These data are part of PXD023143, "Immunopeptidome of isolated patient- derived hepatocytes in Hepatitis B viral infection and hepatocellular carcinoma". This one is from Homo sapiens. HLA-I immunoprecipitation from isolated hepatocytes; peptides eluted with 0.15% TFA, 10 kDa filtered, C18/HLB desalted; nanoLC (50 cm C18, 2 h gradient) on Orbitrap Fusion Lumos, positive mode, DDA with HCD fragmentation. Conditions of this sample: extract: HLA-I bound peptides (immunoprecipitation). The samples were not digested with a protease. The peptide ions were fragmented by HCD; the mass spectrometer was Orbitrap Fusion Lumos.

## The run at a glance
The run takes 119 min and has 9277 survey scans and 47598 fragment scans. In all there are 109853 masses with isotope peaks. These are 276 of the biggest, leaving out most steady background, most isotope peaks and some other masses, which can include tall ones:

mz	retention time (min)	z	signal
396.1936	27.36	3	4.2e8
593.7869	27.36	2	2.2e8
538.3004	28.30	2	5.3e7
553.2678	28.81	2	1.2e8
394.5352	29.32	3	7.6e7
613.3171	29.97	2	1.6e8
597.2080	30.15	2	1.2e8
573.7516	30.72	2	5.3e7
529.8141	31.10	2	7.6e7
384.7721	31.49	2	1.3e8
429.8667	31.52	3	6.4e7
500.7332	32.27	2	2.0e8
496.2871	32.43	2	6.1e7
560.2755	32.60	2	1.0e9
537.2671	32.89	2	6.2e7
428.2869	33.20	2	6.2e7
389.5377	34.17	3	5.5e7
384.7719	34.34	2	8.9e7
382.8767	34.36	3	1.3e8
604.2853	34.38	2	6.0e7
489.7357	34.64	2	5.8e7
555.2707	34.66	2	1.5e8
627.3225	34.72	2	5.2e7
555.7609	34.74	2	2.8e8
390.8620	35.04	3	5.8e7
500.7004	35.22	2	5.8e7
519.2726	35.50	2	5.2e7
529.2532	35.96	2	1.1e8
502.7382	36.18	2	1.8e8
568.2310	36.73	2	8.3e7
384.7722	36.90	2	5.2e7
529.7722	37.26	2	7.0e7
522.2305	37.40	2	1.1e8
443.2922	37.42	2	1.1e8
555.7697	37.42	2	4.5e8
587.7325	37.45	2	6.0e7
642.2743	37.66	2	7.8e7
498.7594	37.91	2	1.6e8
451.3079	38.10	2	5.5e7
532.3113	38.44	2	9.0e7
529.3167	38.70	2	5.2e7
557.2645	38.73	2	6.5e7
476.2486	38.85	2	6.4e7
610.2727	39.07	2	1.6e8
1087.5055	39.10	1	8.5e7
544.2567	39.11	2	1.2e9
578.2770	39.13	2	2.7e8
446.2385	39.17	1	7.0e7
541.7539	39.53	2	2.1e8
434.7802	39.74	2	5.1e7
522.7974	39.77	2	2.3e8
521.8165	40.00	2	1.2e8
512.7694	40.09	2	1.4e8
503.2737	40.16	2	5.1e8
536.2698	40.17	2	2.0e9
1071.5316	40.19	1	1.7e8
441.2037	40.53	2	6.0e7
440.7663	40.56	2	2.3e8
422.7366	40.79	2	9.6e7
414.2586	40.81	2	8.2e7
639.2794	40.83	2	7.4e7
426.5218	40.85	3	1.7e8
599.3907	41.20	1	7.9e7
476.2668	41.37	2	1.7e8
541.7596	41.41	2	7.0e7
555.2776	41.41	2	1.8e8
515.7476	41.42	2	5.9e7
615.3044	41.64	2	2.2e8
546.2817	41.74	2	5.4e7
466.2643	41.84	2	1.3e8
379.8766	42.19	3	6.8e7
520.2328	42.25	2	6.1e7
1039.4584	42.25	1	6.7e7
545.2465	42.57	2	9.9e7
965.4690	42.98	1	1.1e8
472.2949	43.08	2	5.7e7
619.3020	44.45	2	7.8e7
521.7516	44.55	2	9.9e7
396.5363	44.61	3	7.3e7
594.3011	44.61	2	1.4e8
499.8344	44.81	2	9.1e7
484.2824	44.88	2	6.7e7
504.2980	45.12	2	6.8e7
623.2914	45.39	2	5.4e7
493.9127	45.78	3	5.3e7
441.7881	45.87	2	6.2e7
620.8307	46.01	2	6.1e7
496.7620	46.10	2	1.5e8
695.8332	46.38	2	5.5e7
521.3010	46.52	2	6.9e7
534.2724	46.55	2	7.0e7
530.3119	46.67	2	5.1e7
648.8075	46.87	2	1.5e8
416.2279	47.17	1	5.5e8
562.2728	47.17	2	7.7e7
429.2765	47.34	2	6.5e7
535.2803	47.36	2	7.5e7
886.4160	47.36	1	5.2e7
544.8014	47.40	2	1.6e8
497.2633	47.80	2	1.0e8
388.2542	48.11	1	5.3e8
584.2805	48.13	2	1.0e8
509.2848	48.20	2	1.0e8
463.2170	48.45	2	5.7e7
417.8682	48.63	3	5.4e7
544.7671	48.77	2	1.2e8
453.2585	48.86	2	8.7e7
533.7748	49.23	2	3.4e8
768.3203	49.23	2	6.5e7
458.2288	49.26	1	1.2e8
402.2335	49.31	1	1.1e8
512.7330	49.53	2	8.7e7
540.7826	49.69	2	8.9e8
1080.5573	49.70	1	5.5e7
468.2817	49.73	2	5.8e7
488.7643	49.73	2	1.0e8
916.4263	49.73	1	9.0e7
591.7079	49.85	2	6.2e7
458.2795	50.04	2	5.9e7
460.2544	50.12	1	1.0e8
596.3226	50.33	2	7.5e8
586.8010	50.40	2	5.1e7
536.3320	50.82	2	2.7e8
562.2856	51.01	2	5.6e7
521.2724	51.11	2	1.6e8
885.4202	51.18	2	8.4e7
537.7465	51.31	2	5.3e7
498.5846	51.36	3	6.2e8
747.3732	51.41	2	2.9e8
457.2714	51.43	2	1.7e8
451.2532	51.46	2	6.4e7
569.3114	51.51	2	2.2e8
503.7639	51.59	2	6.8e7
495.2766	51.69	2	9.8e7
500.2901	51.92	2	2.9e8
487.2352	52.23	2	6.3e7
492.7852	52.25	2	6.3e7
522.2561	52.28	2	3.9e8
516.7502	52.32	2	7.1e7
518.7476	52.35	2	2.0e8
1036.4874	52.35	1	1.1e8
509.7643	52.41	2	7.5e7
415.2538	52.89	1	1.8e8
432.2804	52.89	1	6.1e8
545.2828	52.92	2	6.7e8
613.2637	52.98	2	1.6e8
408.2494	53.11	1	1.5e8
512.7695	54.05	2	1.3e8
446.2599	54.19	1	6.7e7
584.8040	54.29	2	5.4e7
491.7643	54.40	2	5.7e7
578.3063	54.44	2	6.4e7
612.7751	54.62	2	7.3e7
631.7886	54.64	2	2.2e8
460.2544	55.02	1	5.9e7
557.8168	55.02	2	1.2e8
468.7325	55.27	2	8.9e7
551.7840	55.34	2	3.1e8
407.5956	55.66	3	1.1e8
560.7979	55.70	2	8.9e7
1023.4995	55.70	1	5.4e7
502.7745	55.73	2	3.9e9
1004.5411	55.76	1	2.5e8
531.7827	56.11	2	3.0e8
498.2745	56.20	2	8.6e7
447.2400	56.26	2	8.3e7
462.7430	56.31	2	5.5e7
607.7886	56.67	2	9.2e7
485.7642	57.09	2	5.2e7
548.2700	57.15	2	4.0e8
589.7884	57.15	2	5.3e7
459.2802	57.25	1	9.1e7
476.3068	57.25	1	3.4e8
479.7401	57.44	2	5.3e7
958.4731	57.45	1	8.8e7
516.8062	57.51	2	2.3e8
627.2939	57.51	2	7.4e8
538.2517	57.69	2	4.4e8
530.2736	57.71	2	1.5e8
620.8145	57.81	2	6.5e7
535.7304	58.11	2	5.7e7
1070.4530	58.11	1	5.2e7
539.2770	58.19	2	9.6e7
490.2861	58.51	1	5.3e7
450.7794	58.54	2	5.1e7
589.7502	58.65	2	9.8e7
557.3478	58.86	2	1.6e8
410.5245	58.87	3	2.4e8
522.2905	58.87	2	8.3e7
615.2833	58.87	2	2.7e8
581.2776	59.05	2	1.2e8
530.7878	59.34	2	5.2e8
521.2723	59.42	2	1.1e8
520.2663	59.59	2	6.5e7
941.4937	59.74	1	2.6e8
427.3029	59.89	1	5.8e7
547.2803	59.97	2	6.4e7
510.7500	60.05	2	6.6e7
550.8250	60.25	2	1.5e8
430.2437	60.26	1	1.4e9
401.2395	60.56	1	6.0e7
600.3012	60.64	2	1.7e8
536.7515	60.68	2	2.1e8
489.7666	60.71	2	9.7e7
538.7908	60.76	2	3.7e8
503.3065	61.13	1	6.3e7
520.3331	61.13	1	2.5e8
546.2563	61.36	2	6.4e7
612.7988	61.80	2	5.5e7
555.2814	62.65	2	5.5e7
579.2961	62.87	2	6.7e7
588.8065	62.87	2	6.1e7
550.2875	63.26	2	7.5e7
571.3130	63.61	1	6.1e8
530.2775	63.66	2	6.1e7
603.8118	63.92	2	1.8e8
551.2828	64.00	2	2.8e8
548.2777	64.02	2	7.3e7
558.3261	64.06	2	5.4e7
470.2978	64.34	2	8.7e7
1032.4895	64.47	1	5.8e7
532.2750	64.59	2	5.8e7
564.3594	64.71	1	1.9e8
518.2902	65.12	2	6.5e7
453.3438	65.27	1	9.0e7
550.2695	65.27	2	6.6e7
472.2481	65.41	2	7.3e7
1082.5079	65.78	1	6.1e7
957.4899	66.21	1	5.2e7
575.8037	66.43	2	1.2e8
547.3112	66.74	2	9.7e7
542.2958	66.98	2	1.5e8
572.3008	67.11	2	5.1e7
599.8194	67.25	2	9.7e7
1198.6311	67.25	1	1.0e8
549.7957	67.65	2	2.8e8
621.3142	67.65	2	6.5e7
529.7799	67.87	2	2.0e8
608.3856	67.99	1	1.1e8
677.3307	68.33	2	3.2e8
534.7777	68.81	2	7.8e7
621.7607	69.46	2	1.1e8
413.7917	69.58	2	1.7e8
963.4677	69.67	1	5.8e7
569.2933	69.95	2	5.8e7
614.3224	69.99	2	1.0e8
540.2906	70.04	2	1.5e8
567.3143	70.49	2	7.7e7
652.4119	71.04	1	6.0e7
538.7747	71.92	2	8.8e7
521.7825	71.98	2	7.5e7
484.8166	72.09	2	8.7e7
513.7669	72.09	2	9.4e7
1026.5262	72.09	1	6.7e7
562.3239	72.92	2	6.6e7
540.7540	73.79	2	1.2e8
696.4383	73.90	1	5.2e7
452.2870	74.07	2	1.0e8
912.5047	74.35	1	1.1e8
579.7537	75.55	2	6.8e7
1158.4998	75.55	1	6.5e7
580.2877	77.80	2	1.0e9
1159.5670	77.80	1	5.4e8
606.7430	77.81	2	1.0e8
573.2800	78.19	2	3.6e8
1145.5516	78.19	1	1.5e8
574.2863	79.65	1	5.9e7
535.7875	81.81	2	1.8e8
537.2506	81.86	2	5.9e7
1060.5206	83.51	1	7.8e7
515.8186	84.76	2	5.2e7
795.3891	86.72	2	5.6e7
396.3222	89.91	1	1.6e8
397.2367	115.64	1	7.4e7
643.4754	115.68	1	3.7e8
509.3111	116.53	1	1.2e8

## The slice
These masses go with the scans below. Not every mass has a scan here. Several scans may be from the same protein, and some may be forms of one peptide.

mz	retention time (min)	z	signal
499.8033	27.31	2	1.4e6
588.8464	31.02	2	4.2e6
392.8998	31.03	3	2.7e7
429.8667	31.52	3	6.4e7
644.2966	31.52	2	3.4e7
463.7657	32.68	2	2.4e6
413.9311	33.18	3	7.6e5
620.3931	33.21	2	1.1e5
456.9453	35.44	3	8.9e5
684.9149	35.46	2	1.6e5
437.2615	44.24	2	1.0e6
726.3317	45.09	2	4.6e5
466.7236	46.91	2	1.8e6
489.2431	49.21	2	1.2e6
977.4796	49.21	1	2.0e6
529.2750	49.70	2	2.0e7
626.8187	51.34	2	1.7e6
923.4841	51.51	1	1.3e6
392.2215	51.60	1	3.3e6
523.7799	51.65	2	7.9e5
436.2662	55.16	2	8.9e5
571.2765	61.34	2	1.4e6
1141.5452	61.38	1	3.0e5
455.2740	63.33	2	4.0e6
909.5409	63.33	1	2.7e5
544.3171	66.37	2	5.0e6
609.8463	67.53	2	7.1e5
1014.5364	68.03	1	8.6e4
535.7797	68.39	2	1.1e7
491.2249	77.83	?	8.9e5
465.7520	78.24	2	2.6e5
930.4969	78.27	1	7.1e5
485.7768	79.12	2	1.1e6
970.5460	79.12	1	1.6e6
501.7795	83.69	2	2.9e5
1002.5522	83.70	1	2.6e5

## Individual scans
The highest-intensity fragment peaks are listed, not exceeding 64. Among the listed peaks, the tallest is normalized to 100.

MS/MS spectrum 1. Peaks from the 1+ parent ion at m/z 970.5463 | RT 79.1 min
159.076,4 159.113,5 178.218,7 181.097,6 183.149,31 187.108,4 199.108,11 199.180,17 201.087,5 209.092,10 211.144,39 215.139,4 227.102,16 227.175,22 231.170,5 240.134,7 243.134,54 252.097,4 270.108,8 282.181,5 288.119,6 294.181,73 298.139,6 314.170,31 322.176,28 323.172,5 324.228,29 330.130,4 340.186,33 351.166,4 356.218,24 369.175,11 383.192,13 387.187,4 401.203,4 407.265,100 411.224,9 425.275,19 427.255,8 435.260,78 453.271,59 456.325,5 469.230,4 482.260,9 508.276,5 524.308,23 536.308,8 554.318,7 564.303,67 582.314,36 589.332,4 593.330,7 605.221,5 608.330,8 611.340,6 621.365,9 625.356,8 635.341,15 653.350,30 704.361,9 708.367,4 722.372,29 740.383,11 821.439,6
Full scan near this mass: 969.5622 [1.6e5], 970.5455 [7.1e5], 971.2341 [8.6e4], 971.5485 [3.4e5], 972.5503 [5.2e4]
Peptide call: EPILEASVL
ID confidence: fairly high, 95%
Alternative assignments: none in contention
Interpreted peaks:
231.170: y2
227.102: b2
340.186: b3
453.271: b4
582.314: b5
653.350: b6
740.383: b7
435.260: b4-H2O
564.303: b5-H2O
635.341: b6-H2O
722.372: b7-H2O
821.439: b8-H2O
199.108: a2
425.275: a4
554.318: a5
625.356: a6
270.108: internal EAS-H2O
288.119: internal EAS
314.170: internal LEA
324.228: internal PIL
356.218: internal ILE
387.187: internal EASV
401.203: internal LEAS
427.255: internal ILEA
524.308: internal PILEA
611.340: internal PILEAS

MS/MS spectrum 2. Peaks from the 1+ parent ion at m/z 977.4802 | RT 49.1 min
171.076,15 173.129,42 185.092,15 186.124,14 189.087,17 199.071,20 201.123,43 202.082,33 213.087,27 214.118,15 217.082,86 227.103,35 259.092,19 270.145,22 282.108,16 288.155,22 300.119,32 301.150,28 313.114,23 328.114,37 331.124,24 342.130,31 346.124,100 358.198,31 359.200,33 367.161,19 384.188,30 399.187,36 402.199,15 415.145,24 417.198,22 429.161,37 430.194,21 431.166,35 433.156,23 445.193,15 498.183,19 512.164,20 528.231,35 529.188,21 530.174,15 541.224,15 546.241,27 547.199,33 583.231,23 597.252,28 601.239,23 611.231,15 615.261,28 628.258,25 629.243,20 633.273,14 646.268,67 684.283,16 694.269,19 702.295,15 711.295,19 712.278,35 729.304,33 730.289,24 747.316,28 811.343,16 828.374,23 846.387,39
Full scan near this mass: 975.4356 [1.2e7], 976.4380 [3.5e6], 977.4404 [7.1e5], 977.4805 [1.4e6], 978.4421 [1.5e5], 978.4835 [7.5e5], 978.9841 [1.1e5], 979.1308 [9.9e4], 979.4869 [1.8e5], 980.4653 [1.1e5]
Peptide call: TVSEESNVL
ID confidence: fairly high, 95%
Alternative assignments: none in contention
Interpreted peaks:
201.123: b2
288.155: b3
417.198: b4
546.241: b5
633.273: b6
747.316: b7
846.387: b8
399.187: b4-H2O
528.231: b5-H2O
615.261: b6-H2O
729.304: b7-H2O
730.289: b7-NH3
828.374: b8-H2O
173.129: a2
301.150: internal SNV
313.114: internal ESN-H2O
328.114: internal SEE-H2O
331.124: internal ESN
346.124: internal SEE
430.194: internal ESNV
433.156: internal SEES
445.193: internal VSEE

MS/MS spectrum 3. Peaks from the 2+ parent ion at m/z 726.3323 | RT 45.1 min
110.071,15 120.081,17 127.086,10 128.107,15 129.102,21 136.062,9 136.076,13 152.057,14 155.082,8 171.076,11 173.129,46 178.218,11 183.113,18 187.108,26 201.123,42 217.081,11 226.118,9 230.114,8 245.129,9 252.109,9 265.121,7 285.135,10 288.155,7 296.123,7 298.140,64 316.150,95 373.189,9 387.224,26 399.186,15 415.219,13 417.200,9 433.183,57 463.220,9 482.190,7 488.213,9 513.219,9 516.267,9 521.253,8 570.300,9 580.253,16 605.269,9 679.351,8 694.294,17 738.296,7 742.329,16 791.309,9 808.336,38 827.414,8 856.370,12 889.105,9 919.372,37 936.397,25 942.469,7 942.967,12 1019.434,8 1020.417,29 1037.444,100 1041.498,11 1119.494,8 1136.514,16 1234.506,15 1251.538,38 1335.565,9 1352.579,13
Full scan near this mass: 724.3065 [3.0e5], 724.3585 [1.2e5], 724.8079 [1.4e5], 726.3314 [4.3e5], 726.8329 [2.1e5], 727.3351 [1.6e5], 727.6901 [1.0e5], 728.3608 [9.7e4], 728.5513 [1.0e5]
Peptide call: VTDVTQNNFHNY
ID confidence: high, 99%
Alternative assignments: none in contention
Interpreted peaks:
296.123: y2
433.183: y3
580.253: y4
694.294: y5
808.336: y6
936.397: y7
1037.444: y8
1136.514: y9
1251.538: y10
1352.579: y11
201.123: b2
316.150: b3
415.219: b4
516.267: b5
791.309: y6-NH3
919.372: y7-NH3
1019.434: y8-H2O
1020.417: y8-NH3
1119.494: y9-NH3
1234.506: y10-NH3
1335.565: y11-NH3
183.113: b2-H2O
298.140: b3-H2O
173.129: a2
288.155: a3
387.224: a4
217.081: internal TD
230.114: internal TQ
252.109: internal HN
285.135: internal FH
417.200: internal TDVT
513.219: internal NNFH
110.071: H immonium
120.081: F immonium
136.076: Y immonium

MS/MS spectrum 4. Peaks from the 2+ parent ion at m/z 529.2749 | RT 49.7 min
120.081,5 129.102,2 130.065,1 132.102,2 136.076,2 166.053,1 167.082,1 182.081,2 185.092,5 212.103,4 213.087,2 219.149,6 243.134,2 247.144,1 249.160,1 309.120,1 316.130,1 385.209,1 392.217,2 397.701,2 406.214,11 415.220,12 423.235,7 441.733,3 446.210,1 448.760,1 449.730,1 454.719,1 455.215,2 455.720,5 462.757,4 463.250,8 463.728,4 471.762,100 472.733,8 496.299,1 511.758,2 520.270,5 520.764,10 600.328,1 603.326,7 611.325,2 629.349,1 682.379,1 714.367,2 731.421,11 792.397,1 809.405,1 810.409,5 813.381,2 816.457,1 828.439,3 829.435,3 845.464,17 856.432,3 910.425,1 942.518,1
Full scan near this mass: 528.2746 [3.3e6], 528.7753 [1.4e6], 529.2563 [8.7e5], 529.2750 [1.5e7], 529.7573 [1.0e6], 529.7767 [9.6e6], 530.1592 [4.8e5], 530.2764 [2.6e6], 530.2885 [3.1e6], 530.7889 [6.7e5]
Peptide call: DPNKRWEL
ID confidence: high, 99%
Alternative assignments: none in contention
Interpreted peaks:
132.102: y1
603.326: y4
731.421: y5
845.464: y6
423.235: y6++
942.518: y7
471.762: y7++
213.087: b2
611.325: b5
463.728: b7++
243.134: y2-H2O
828.439: y6-NH3
462.757: y7-H2O++
463.250: y7-NH3++
309.120: b3-H2O
454.719: b7-H2O++
455.215: b7-NH3++
185.092: a2
520.270: parent-H2O++
520.764: parent-NH3++
212.103: internal PN
316.130: internal WE
496.299: internal PNKR
600.328: internal KRWE
682.379: internal PNKRW

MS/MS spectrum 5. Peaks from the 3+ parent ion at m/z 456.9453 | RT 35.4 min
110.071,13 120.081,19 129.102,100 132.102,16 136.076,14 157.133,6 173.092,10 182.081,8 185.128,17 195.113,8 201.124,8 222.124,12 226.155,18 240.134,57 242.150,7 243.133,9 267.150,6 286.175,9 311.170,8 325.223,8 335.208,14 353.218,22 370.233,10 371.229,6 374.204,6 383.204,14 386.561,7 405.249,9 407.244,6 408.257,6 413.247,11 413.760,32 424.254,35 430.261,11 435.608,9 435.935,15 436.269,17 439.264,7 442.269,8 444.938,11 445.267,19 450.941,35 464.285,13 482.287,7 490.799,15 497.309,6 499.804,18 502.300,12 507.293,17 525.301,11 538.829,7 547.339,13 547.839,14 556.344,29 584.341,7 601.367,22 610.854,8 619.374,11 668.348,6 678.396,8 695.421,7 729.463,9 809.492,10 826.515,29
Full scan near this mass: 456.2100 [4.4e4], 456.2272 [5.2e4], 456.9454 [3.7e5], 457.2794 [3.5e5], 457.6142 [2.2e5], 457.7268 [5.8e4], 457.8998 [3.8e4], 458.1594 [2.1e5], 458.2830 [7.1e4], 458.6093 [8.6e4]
Peptide call: EKIATPKVKNQL
ID confidence: high, 99%
Alternative assignments: none in contention
Interpreted peaks:
132.102: y1
374.204: y3
502.300: y4
601.367: y5
729.463: y6
826.515: y7
413.760: y7++
464.285: y8++
499.804: y9++
556.344: y10++
371.229: b3
442.269: b4
242.150: y2-H2O
243.133: y2-NH3
584.341: y5-NH3
809.492: y7-NH3
405.249: y7-NH3++
490.799: y9-H2O++
547.339: y10-H2O++
240.134: b2-H2O
353.218: b3-H2O
424.254: b4-H2O
525.301: b5-H2O
610.854: b11-NH3++
450.941: parent-H2O+++
157.133: internal IA-CO
173.092: internal AT
185.128: internal IA
226.155: internal PK
286.175: internal IAT
325.223: internal PKV
695.421: internal PKVKNQ
547.839: y10-H2O++ isotope

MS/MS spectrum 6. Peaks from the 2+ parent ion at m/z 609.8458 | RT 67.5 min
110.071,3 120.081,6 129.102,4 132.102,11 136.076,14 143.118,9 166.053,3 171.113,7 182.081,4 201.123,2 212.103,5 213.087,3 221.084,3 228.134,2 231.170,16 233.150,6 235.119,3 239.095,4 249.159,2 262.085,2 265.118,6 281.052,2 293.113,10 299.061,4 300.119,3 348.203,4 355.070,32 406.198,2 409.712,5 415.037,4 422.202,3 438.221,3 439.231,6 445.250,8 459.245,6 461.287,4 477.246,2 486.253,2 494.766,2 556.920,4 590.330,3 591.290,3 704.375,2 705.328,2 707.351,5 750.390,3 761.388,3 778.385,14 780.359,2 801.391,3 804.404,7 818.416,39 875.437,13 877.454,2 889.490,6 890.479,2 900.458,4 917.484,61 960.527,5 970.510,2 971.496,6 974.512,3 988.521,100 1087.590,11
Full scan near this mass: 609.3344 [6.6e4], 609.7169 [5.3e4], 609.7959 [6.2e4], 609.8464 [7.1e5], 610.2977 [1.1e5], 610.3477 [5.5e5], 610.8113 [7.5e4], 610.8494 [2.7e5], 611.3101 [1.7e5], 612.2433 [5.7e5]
Peptide call: LPHIENGGVAVL
ID confidence: high, 99%
Alternative assignments: none in contention
Interpreted peaks:
132.102: y1
231.170: y2
348.203: b3
461.287: b4
590.330: b5
704.375: b6
761.388: b7
818.416: b8
409.712: b8++
917.484: b9
459.245: b9++
988.521: b10
494.766: b10++
1087.590: b11
801.391: b8-NH3
900.458: b9-NH3
970.510: b10-H2O
971.496: b10-NH3
486.253: b10-NH3++
889.490: a9
960.527: a10
143.118: internal VA-CO
171.113: internal VA
228.134: internal GVA
235.119: internal PH
477.246: internal PHIE
591.290: internal PHIEN
110.071: H immonium

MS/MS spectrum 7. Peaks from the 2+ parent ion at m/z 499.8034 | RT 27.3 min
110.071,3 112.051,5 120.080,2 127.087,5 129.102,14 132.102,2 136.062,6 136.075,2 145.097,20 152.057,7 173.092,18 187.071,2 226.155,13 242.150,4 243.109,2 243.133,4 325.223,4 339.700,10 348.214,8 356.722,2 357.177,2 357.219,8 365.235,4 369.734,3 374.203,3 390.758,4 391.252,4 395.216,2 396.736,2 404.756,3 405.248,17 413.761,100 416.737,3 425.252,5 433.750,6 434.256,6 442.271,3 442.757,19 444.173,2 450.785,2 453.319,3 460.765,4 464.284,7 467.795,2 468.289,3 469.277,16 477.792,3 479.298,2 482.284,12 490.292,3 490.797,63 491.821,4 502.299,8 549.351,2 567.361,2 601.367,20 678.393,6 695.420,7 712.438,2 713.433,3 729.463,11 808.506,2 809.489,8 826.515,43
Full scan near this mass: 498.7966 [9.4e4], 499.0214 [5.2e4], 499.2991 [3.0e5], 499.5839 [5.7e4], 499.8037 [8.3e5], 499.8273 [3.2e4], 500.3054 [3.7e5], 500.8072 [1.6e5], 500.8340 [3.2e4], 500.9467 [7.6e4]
Against scan 5, the neutral mass is about 370.22 Da lighter. The peaks in common include scan 5's y1, y3, y4, y5, y6, y7, y7++ and y8++.
Peptide call: ATPKVKNQL
ID confidence: high, 99%
Alternative assignments: none in contention
Interpreted peaks:
132.102: y1
374.203: y3
502.299: y4
601.367: y5
729.463: y6
365.235: y6++
826.515: y7
413.761: y7++
464.284: y8++
173.092: b2
434.256: b8++
243.133: y2-NH3
357.177: y3-NH3
712.438: y6-NH3
356.722: y6-NH3++
809.489: y7-NH3
405.248: y7-NH3++
479.298: b5-H2O
425.252: b8-H2O++
145.097: a2
242.150: a3
490.797: parent-H2O++
226.155: internal PK
243.109: internal NQ
325.223: internal PKV
453.319: internal PKVK
567.361: internal PKVKN
695.420: internal PKVKNQ

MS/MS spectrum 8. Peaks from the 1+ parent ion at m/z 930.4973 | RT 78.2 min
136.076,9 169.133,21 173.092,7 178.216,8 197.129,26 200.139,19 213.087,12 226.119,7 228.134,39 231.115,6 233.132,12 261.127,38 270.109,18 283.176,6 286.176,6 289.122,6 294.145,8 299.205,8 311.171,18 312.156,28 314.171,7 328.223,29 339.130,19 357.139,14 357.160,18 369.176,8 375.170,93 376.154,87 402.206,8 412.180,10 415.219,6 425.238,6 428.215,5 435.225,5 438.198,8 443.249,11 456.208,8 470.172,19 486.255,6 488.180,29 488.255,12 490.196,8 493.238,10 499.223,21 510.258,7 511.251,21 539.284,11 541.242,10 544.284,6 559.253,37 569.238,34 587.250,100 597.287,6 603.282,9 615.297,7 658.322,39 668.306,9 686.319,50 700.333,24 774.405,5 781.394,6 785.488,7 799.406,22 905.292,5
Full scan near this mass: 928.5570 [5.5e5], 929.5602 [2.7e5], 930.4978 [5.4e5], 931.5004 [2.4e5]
Peptide call: NIM[+15.9949]IDPVL
ID confidence: high, 98%
Alternative assignments: none in contention
Interpreted peaks:
328.223: y3
443.249: y4
228.134: b2
375.170: b3
488.255: b4
603.282: b5
700.333: b6
799.406: b7
425.238: y4-H2O
311.171: b3-CH4SO
539.284: b5-CH4SO
781.394: b7-H2O
200.139: a2
376.154: internal M[+15.9949]ID
Likely co-fragmented peptide: VPDGSMVIL (1+), giving b2 197.129, b3 312.156, b4 369.176, b5 456.208, b6 587.250, b7 686.319

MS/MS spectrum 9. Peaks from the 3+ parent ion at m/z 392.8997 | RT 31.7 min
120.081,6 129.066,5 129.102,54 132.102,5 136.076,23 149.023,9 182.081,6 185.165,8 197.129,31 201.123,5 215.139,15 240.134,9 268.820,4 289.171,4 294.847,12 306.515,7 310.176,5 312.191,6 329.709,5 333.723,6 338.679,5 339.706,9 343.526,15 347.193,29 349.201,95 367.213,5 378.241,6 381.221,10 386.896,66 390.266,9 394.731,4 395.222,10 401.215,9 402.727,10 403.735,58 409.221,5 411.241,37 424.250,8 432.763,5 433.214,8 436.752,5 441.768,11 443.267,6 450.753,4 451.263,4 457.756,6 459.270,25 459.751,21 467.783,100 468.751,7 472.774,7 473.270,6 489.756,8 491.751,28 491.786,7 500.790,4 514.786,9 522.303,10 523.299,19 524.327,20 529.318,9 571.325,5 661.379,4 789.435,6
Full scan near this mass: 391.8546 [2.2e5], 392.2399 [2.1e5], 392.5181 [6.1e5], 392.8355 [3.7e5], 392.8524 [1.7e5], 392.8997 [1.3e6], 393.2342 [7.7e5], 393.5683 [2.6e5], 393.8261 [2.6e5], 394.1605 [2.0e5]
Peptide call: ELKQRARYL
ID confidence: high, 99%
Alternative assignments: none in contention
Interpreted peaks:
132.102: y1
451.263: y3
522.303: y4
339.706: y5++
403.735: y6++
467.783: y7++
312.191: y7+++
524.327: y8++
441.768: b7++
523.299: b8++
661.379: y5-NH3
789.435: y6-NH3
395.222: y6-NH3++
459.270: y7-NH3++
432.763: b7-H2O++
514.786: b8-NH3++
215.139: a2
386.896: parent-H2O+++
136.076: Y immonium

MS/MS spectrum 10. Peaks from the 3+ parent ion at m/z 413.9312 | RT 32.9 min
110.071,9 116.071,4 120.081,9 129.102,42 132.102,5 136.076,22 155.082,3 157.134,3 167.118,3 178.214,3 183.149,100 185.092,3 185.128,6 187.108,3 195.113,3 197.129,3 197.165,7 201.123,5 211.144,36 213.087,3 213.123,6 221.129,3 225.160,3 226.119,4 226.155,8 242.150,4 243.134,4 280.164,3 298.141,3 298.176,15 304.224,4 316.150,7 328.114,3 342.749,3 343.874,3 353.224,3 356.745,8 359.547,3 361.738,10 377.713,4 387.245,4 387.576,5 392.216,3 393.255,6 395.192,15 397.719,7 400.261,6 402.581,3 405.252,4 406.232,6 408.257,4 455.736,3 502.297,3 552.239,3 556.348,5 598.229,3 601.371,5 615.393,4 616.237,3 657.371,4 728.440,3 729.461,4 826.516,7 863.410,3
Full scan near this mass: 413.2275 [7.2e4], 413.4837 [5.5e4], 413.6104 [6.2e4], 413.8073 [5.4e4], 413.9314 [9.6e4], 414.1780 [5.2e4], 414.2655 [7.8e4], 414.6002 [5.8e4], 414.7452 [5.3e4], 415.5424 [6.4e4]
Against scan 5, this peptide measures about 129.04 Da lighter. Shared peaks include that scan's y1, y4, y5, y6, y7 and y10++.
Peptide call: KIATPKVKNQL
ID confidence: fairly high, 90%
Alternative assignments: none in contention
Interpreted peaks:
132.102: y1
502.297: y4
601.371: y5
729.461: y6
826.516: y7
556.348: y10++
242.150: y2-H2O
243.134: y2-NH3
405.252: y7-NH3++
225.160: b2-NH3
408.257: parent-NH3+++

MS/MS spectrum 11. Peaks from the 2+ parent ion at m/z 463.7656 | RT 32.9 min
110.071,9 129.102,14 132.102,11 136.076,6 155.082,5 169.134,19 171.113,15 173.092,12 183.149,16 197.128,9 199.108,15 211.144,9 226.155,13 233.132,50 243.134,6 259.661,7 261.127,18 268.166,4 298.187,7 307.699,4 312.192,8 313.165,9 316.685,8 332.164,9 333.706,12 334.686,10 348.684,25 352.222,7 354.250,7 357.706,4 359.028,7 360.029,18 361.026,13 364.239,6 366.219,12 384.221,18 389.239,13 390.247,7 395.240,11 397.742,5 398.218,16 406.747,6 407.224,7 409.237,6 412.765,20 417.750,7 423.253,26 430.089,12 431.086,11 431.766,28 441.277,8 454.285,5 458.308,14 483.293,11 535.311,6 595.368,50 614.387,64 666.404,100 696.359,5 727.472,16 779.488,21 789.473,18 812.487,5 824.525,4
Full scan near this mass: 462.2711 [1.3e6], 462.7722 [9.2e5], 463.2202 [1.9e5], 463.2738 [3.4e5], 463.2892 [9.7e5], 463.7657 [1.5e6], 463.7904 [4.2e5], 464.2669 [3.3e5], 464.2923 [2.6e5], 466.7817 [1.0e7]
Peptide call: M[+15.9949]LAHRAVL
ID confidence: high, 99%
Alternative assignments: none in contention
Interpreted peaks:
132.102: y1
458.308: y4
595.368: y5
298.187: y5++
666.404: y6
333.706: y6++
779.488: y7
390.247: y7++
261.127: b2
332.164: b3
313.165: b5++
696.359: b6
348.684: b6++
398.218: b7++
441.277: y4-NH3
197.128: b2-CH4SO
268.166: b3-CH4SO
233.132: a2
431.766: parent-CH4SO++
171.113: internal AV
110.071: H immonium

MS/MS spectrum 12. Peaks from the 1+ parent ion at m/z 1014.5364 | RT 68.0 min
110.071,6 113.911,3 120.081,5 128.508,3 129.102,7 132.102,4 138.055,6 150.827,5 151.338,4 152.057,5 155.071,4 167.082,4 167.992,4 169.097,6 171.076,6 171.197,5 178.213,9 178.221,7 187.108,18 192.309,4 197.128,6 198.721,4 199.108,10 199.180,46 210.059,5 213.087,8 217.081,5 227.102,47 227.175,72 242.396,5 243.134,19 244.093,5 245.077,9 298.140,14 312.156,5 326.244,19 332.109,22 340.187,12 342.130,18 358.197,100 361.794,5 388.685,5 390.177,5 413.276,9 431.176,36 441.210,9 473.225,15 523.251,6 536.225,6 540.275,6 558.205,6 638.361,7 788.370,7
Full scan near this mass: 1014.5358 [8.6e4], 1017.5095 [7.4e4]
Peptide call: LIVSEDPEL
ID confidence: high, 99%
Alternative assignments: none in contention
Interpreted peaks:
132.102: y1
358.197: y3
473.225: y4
788.370: y7
227.175: b2
326.244: b3
413.276: b4
243.134: y2-H2O
340.187: y3-H2O
199.180: a2
169.097: internal VS-H2O
187.108: internal VS
199.108: internal PE-CO
213.087: internal DP
217.081: internal SE
227.102: internal PE
245.077: internal ED
332.109: internal SED
342.130: internal EDP
431.176: internal VSED

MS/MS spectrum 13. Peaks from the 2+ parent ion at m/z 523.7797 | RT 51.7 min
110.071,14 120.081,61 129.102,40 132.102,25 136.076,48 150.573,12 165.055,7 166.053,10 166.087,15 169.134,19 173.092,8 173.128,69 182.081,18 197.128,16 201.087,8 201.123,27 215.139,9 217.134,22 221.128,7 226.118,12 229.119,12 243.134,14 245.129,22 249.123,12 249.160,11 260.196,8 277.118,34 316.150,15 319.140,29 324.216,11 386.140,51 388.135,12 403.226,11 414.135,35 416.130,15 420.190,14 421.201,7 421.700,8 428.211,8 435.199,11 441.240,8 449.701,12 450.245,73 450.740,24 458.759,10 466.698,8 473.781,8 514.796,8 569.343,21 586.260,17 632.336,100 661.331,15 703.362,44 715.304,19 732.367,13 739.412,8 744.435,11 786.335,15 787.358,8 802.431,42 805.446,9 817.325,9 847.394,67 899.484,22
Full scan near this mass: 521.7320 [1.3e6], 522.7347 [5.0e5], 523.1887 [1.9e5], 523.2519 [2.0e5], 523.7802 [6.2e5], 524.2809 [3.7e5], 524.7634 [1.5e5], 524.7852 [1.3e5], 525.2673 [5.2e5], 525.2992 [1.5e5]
Peptide call: FPVAEQDKL
ID confidence: high, 99%
Alternative assignments: none in contention
Interpreted peaks:
132.102: y1
260.196: y2
703.362: y6
802.431: y7
899.484: y8
450.245: y8++
245.129: b2
787.358: b7
441.240: y8-H2O++
217.134: a2
428.211: internal VAEQ
120.081: F immonium
Likely co-fragmented peptide: SLDALQTHY (2+), giving y1 182.081, b2 201.123, b3 316.150, y2 319.140, y3 420.190, y5 661.331, y6 732.367, y7 847.394

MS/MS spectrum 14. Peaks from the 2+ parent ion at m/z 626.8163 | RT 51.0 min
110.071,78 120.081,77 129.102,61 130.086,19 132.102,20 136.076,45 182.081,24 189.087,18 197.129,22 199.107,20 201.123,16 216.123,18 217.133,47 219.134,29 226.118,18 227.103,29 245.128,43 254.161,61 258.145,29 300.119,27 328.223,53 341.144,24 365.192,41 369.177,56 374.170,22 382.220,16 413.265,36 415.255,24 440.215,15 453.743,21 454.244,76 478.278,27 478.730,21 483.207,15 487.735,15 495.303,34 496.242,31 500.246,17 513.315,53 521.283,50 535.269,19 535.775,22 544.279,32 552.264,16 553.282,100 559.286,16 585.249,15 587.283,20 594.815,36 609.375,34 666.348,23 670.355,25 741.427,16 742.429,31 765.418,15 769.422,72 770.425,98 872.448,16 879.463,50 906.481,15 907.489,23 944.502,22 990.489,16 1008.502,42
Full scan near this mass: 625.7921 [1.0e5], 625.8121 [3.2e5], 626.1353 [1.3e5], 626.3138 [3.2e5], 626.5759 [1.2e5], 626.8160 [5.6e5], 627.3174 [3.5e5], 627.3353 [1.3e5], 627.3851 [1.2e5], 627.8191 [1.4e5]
Peptide call: FPENVKAM[+15.9949]TSL
ID confidence: high, 99%
Alternative assignments: none in contention
Interpreted peaks:
132.102: y1
219.134: y2
666.348: y6
765.418: y7
879.463: y8
1008.502: y9
553.282: y10++
245.128: b2
374.170: b3
587.283: b5
201.123: y2-H2O
944.502: y9-CH4SO
990.489: y9-H2O
496.242: y9-NH3++
521.283: y10-CH4SO++
544.279: y10-H2O++
552.264: b10-H2O++
217.133: a2
559.286: a5
594.815: parent-CH4SO++
341.144: internal PEN
440.215: internal PENV
120.081: F immonium

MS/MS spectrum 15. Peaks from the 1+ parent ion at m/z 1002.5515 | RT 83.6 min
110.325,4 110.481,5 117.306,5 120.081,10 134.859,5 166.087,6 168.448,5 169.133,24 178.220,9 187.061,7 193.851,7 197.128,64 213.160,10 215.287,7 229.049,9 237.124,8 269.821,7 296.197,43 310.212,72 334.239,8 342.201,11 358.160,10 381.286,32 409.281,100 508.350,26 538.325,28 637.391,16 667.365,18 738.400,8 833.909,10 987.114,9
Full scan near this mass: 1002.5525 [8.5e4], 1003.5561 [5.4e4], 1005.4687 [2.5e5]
Peptide call: VPVLVEEAF
ID confidence: high, 99%
Alternative assignments: none in contention
Interpreted peaks:
166.087: y1
237.124: y2
197.128: b2
296.197: b3
409.281: b4
508.350: b5
637.391: b6
169.133: a2
381.286: a4
213.160: internal VL
310.212: internal PVL
342.201: internal LVE
358.160: internal VEE
538.325: internal PVLVE
667.365: internal PVLVEE
120.081: F immonium

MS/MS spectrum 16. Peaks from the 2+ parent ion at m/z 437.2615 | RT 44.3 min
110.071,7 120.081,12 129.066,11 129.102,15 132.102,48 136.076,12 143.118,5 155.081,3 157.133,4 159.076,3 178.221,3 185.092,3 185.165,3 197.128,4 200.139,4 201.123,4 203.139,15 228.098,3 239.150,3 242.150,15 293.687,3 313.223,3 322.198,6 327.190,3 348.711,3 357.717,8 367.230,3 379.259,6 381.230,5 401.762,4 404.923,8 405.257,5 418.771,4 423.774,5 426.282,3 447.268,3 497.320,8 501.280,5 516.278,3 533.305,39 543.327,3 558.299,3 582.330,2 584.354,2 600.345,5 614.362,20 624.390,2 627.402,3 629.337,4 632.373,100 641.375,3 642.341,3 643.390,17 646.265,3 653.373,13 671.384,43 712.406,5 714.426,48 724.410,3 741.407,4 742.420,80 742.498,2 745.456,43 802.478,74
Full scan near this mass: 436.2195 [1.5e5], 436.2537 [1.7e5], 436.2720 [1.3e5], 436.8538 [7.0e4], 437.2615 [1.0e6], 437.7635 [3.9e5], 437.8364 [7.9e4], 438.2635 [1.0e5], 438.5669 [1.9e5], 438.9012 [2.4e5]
Peptide call: AGLVRSSAL
ID confidence: high, 99%
Alternative assignments: none in contention
Interpreted peaks:
132.102: y1
203.139: y2
533.305: y5
632.373: y6
745.456: y7
802.478: y8
129.066: b2
242.150: b3
497.320: b5
584.354: b6
671.384: b7
742.420: b8
516.278: y5-NH3
614.362: y6-H2O
653.373: b7-H2O
327.190: b7-H2O++
724.410: b8-H2O
643.390: a7
714.426: a8
159.076: internal SA
426.282: internal GLVR

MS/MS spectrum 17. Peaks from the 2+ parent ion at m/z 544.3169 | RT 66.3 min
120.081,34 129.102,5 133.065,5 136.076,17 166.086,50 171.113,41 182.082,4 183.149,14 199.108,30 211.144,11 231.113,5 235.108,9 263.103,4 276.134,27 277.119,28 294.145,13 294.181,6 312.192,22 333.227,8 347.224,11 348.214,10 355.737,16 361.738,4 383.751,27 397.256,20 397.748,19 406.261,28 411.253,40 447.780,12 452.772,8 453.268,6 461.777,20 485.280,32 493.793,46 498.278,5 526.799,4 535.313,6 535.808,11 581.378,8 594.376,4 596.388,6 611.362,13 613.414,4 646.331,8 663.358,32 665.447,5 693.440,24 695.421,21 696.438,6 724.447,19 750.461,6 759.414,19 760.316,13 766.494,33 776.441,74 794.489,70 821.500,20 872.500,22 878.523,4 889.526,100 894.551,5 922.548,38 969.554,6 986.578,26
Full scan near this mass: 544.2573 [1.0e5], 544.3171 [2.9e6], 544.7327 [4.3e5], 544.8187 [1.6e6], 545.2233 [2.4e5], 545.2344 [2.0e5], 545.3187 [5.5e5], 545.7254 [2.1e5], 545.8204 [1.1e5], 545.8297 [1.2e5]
Peptide call: TPLLRNVQF
ID confidence: high, 99%
Alternative assignments: none in contention
Interpreted peaks:
166.086: y1
294.145: y2
663.358: y5
776.441: y6
889.526: y7
986.578: y8
493.793: y8++
199.108: b2
312.192: b3
581.378: b5
695.421: b6
348.214: b6++
794.489: b7
397.748: b7++
922.548: b8
461.777: b8++
276.134: y2-H2O
277.119: y2-NH3
646.331: y5-NH3
759.414: y6-NH3
872.500: y7-NH3
969.554: y8-NH3
485.280: y8-NH3++
294.181: b3-H2O
452.772: b8-H2O++
453.268: b8-NH3++
171.113: a2
766.494: a7
894.551: a8
535.313: parent-H2O++
535.808: parent-NH3++
183.149: internal PL-CO
211.144: internal PL
498.278: internal RNVQ
594.376: internal PLLRN
693.440: internal PLLRNV
120.081: F immonium

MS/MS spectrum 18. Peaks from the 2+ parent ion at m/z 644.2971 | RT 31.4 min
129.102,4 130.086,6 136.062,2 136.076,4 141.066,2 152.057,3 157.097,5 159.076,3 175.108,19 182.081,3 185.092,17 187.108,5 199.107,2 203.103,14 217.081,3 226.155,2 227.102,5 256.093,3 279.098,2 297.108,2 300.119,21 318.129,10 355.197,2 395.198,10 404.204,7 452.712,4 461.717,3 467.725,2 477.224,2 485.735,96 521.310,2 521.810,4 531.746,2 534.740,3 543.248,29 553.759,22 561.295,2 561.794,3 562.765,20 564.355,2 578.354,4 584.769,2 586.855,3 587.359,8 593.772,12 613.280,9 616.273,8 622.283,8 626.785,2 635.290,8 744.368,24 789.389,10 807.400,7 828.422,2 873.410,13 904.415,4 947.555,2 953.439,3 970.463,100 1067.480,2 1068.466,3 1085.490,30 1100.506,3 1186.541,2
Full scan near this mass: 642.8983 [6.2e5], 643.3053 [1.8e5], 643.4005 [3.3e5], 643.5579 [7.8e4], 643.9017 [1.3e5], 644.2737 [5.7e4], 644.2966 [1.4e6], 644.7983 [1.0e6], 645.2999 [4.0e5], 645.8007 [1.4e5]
Peptide call: TTDPEKRYDY
ID confidence: high, 99%
Alternative assignments: none in contention
Interpreted peaks:
182.081: y1
297.108: y2
616.273: y4
744.368: y5
873.410: y6
970.463: y7
485.735: y7++
1085.490: y8
543.248: y8++
1186.541: y9
593.772: y9++
203.103: b2
318.129: b3
828.422: b7
553.759: b9++
279.098: y2-H2O
953.439: y7-NH3
477.224: y7-NH3++
1067.480: y8-H2O
1068.466: y8-NH3
534.740: y8-NH3++
584.769: y9-H2O++
185.092: b2-H2O
300.119: b3-H2O
175.108: a2
635.290: parent-H2O++
199.107: internal PE-CO
217.081: internal TD
227.102: internal PE
355.197: internal PEK
789.389: internal PEKRYD
136.076: Y immonium

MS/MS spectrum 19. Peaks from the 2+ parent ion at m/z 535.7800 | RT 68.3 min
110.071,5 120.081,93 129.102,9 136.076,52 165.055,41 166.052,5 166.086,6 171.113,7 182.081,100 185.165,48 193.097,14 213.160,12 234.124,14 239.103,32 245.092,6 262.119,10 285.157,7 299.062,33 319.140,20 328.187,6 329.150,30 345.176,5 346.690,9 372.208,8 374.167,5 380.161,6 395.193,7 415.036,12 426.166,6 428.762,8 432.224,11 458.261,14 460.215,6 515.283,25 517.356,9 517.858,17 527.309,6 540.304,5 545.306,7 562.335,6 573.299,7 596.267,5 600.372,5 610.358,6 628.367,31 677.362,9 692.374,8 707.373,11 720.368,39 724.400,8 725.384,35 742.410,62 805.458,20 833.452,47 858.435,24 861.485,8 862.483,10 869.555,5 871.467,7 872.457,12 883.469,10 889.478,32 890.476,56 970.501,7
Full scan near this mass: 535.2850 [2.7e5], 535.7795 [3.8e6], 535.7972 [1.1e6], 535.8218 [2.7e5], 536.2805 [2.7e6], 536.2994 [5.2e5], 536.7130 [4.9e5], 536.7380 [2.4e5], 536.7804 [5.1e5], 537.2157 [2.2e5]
Peptide call: KSELGLNFY
ID confidence: high, 99%
Alternative assignments: none in contention
Interpreted peaks:
182.081: y1
329.150: y2
345.176: b3
458.261: b4
515.283: b5
628.367: b6
742.410: b7
889.478: b8
426.166: y3-NH3
596.267: y5-NH3
610.358: b6-H2O
724.400: b7-H2O
725.384: b7-NH3
871.467: b8-H2O
872.457: b8-NH3
600.372: a6
861.485: a8
171.113: internal LG
234.124: internal NF-CO
262.119: internal NF
285.157: internal GLN
432.224: internal GLNF
120.081: F immonium
136.076: Y immonium

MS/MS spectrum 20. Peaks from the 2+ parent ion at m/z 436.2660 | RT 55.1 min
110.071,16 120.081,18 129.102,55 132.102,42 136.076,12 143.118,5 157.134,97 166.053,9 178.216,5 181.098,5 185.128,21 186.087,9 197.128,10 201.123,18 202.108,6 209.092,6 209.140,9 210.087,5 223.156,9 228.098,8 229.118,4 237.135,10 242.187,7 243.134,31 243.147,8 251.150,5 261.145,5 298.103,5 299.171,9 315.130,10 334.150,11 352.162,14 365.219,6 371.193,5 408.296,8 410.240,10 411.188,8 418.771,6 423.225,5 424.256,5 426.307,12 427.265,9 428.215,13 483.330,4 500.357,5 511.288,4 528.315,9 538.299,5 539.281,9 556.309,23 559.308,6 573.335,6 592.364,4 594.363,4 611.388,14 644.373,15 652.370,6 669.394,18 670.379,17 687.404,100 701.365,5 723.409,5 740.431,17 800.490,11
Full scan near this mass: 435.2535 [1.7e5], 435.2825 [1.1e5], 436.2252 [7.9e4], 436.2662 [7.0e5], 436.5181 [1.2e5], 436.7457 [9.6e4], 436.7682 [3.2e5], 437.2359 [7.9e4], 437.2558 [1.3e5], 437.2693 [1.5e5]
Peptide call: ALKLGQEL
ID confidence: high, 99%
Alternative assignments: none in contention
Interpreted peaks:
132.102: y1
261.145: y2
559.308: y5
687.404: y6
800.490: y7
185.128: b2
426.307: b4
483.330: b5
611.388: b6
740.431: b7
243.134: y2-H2O
371.193: y3-H2O
428.215: y4-H2O
669.394: y6-H2O
670.379: y6-NH3
408.296: b4-H2O
594.363: b6-NH3
723.409: b7-NH3
157.134: a2
427.265: parent-H2O++
186.087: internal GQ
242.187: internal LK
299.171: internal LGQ
315.130: internal GQE

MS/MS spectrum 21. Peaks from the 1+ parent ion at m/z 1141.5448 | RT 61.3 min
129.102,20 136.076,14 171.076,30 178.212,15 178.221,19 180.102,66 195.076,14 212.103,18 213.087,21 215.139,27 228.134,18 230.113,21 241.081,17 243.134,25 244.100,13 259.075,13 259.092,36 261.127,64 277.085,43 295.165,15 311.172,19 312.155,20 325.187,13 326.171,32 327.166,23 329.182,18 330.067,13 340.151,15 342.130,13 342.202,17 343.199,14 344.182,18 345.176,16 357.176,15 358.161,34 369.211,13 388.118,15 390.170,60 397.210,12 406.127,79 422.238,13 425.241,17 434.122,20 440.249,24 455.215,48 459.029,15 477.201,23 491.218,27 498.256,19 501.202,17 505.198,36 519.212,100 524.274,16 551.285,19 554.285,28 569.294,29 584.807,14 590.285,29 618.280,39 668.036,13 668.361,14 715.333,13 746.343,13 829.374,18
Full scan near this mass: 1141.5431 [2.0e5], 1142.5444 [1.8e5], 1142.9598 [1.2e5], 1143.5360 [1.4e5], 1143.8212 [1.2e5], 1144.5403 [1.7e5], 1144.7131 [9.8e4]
Peptide call: LM[+15.9949]EEVQTLY
ID confidence: high, 99%
Alternative assignments: none in contention
Interpreted peaks:
295.165: y2
524.274: y4
261.127: b2
390.170: b3
519.212: b4
618.280: b5
746.343: b6
326.171: b3-CH4SO
455.215: b4-CH4SO
501.202: b4-H2O
554.285: b5-CH4SO
829.374: b7-H2O
491.218: a4
590.285: a5
311.172: internal VQT-H2O
325.187: internal QTL-H2O
329.182: internal VQT
340.151: internal EEV-H2O
343.199: internal QTL
357.176: internal EVQ
358.161: internal EEV
388.118: internal M[+15.9949]EE-H2O
406.127: internal M[+15.9949]EE
505.198: internal M[+15.9949]EEV
136.076: Y immonium

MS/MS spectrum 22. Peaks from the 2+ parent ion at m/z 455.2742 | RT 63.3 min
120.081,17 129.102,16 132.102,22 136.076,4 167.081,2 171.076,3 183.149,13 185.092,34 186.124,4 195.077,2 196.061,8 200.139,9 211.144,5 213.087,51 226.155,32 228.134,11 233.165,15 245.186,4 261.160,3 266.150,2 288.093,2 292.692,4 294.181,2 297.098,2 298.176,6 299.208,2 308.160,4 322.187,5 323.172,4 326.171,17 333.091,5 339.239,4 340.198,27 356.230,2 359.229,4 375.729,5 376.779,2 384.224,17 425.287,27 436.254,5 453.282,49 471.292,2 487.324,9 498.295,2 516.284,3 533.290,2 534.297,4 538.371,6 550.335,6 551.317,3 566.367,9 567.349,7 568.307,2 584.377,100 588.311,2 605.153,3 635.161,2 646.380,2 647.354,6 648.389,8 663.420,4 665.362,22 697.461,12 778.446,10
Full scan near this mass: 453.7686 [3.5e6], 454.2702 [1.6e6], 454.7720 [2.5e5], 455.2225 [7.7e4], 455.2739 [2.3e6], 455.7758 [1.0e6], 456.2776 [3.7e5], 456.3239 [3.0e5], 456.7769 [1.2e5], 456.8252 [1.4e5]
Peptide call: DPIPKNIL
ID confidence: high, 99%
Alternative assignments: none in contention
Interpreted peaks:
132.102: y1
245.186: y2
359.229: y3
487.324: y4
584.377: y5
292.692: y5++
697.461: y6
213.087: b2
326.171: b3
551.317: b5
665.362: b6
778.446: b7
567.349: y5-NH3
195.077: b2-H2O
308.160: b3-H2O
534.297: b5-NH3
647.354: b6-H2O
185.092: a2
298.176: a3
183.149: internal PI-CO
200.139: internal NI-CO
211.144: internal PI
226.155: internal PK
228.134: internal NI
339.239: internal IPK
340.198: internal PKN
356.230: internal KNI
453.282: internal IPKN
550.335: internal PIPKN
663.420: internal PIPKNI

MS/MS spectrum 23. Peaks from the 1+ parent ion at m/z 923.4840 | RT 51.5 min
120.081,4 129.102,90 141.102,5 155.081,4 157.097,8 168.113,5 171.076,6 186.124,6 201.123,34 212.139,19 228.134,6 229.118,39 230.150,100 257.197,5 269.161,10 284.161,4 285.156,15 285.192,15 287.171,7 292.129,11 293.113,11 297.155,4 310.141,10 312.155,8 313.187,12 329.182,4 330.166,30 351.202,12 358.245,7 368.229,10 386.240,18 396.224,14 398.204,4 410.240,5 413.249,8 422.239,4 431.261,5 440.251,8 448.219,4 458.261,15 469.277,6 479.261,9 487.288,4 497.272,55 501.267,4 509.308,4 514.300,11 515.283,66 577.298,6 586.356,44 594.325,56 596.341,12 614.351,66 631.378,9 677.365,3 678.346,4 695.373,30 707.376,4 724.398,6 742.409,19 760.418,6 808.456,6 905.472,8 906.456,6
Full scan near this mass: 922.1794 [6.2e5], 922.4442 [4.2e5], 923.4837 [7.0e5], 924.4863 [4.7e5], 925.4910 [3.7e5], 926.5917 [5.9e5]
Peptide call: DITKGVQY
ID confidence: high, 99%
Alternative assignments: none in contention
Interpreted peaks:
310.141: y2
594.325: y5
695.373: y6
808.456: y7
229.118: b2
330.166: b3
458.261: b4
515.283: b5
614.351: b6
742.409: b7
292.129: y2-H2O
448.219: y4-H2O
577.298: y5-NH3
677.365: y6-H2O
678.346: y6-NH3
440.251: b4-H2O
497.272: b5-H2O
596.341: b6-H2O
724.398: b7-H2O
201.123: a2
487.288: a5
586.356: a6
905.472: parent-H2O
906.456: parent-NH3
129.102: internal GV-CO
157.097: internal GV
186.124: internal KG
212.139: internal TK-H2O
228.134: internal VQ
230.150: internal TK
269.161: internal TKG-H2O
285.156: internal GVQ
285.192: internal KGV
287.171: internal TKG
386.240: internal TKGV
413.249: internal KGVQ

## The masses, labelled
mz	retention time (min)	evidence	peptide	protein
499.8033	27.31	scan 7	ATPKVKNQL	GSTK1
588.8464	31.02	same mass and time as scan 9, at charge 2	ELKQRARYL	EEF2
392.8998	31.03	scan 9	ELKQRARYL	EEF2
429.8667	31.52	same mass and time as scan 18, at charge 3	TTDPEKRYDY	PLG
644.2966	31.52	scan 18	TTDPEKRYDY	PLG
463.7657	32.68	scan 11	M[+15.9949]LAHRAVL	IVNS1ABP
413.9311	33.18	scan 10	KIATPKVKNQL	GSTK1
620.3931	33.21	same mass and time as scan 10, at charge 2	KIATPKVKNQL	GSTK1
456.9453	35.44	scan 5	EKIATPKVKNQL	GSTK1
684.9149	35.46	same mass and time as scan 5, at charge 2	EKIATPKVKNQL	GSTK1
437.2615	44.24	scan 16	AGLVRSSAL	ITIH2
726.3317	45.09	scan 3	VTDVTQNNFHNY	ITIH2
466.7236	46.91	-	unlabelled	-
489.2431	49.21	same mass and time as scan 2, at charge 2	TVSEESNVL	EEF2
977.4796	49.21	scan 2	TVSEESNVL	EEF2
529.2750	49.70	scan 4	DPNKRWEL	PLG
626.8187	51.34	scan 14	FPENVKAM[+15.9949]TSL	FLII
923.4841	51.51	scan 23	DITKGVQY	EEF2
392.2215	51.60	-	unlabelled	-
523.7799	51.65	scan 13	FPVAEQDKL	ZNF277
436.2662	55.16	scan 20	ALKLGQEL	FLII
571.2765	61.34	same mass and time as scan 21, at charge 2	LM[+15.9949]EEVQTLY	IVNS1ABP
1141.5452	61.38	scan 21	LM[+15.9949]EEVQTLY	IVNS1ABP
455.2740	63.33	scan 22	DPIPKNIL	ITIH2
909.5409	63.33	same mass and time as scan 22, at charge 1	DPIPKNIL	ITIH2
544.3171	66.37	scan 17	TPLLRNVQF	ITIH2
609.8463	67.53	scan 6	LPHIENGGVAVL	AIFM1
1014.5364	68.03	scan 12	LIVSEDPEL	AIFM1
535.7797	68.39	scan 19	KSELGLNFY	ZNF277
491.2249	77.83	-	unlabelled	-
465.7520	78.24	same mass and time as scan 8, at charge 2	NIM[+15.9949]IDPVL	EEF2
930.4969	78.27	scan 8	NIM[+15.9949]IDPVL	EEF2
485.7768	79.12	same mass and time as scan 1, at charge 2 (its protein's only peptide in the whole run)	EPILEASVL	ADIPOR2 (rests on one peptide)
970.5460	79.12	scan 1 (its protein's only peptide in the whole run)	EPILEASVL	ADIPOR2 (rests on one peptide)
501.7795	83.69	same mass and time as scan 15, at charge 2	VPVLVEEAF	FLII
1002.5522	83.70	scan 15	VPVLVEEAF	FLII

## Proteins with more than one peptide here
- Scans 2, 8, 9 and 23: 4 peptides of Elongation factor 2 (EEF2, P13639). These scans cover residues 202-209, 582-590, 627-635 and 664-671 of its 858 residues.
- Scans 3, 16, 17 and 22: 4 peptides of Inter-alpha-trypsin inhibitor heavy chain H2 (ITIH2, P19823). These scans cover residues 152-160, 305-312, 495-503 and 510-521 of its 946 residues.
- Scans 4 and 18: 2 peptides of Plasminogen (PLG, P00747). These scans cover residues 166-175 and 249-256 of its 810 residues.
- Scans 5, 7 and 10: 3 peptides of Glutathione S-transferase kappa 1 (GSTK1, Q9Y2Q3). These scans cover residues 157-168 of its 226 residues.
- Scans 6 and 12: 2 peptides of Apoptosis-inducing factor 1, mitochondrial (AIFM1, O95831). These scans cover residues 160-168 and 217-228 of its 613 residues.
- Scans 11 and 21: 2 peptides of Influenza virus NS1A-binding protein (IVNS1ABP, Q9Y6Y0). These scans cover residues 43-50 and 216-224 of its 642 residues.
- Scans 13 and 19: 2 peptides of Zinc finger protein 277 (ZNF277, Q9NRM2). These scans cover residues 67-75 and 333-341 of its 450 residues.
- Scans 14, 15 and 20: 3 peptides of Protein flightless-1 homolog (FLII, Q13045). These scans cover residues 25-35, 510-518 and 800-807 of its 1269 residues.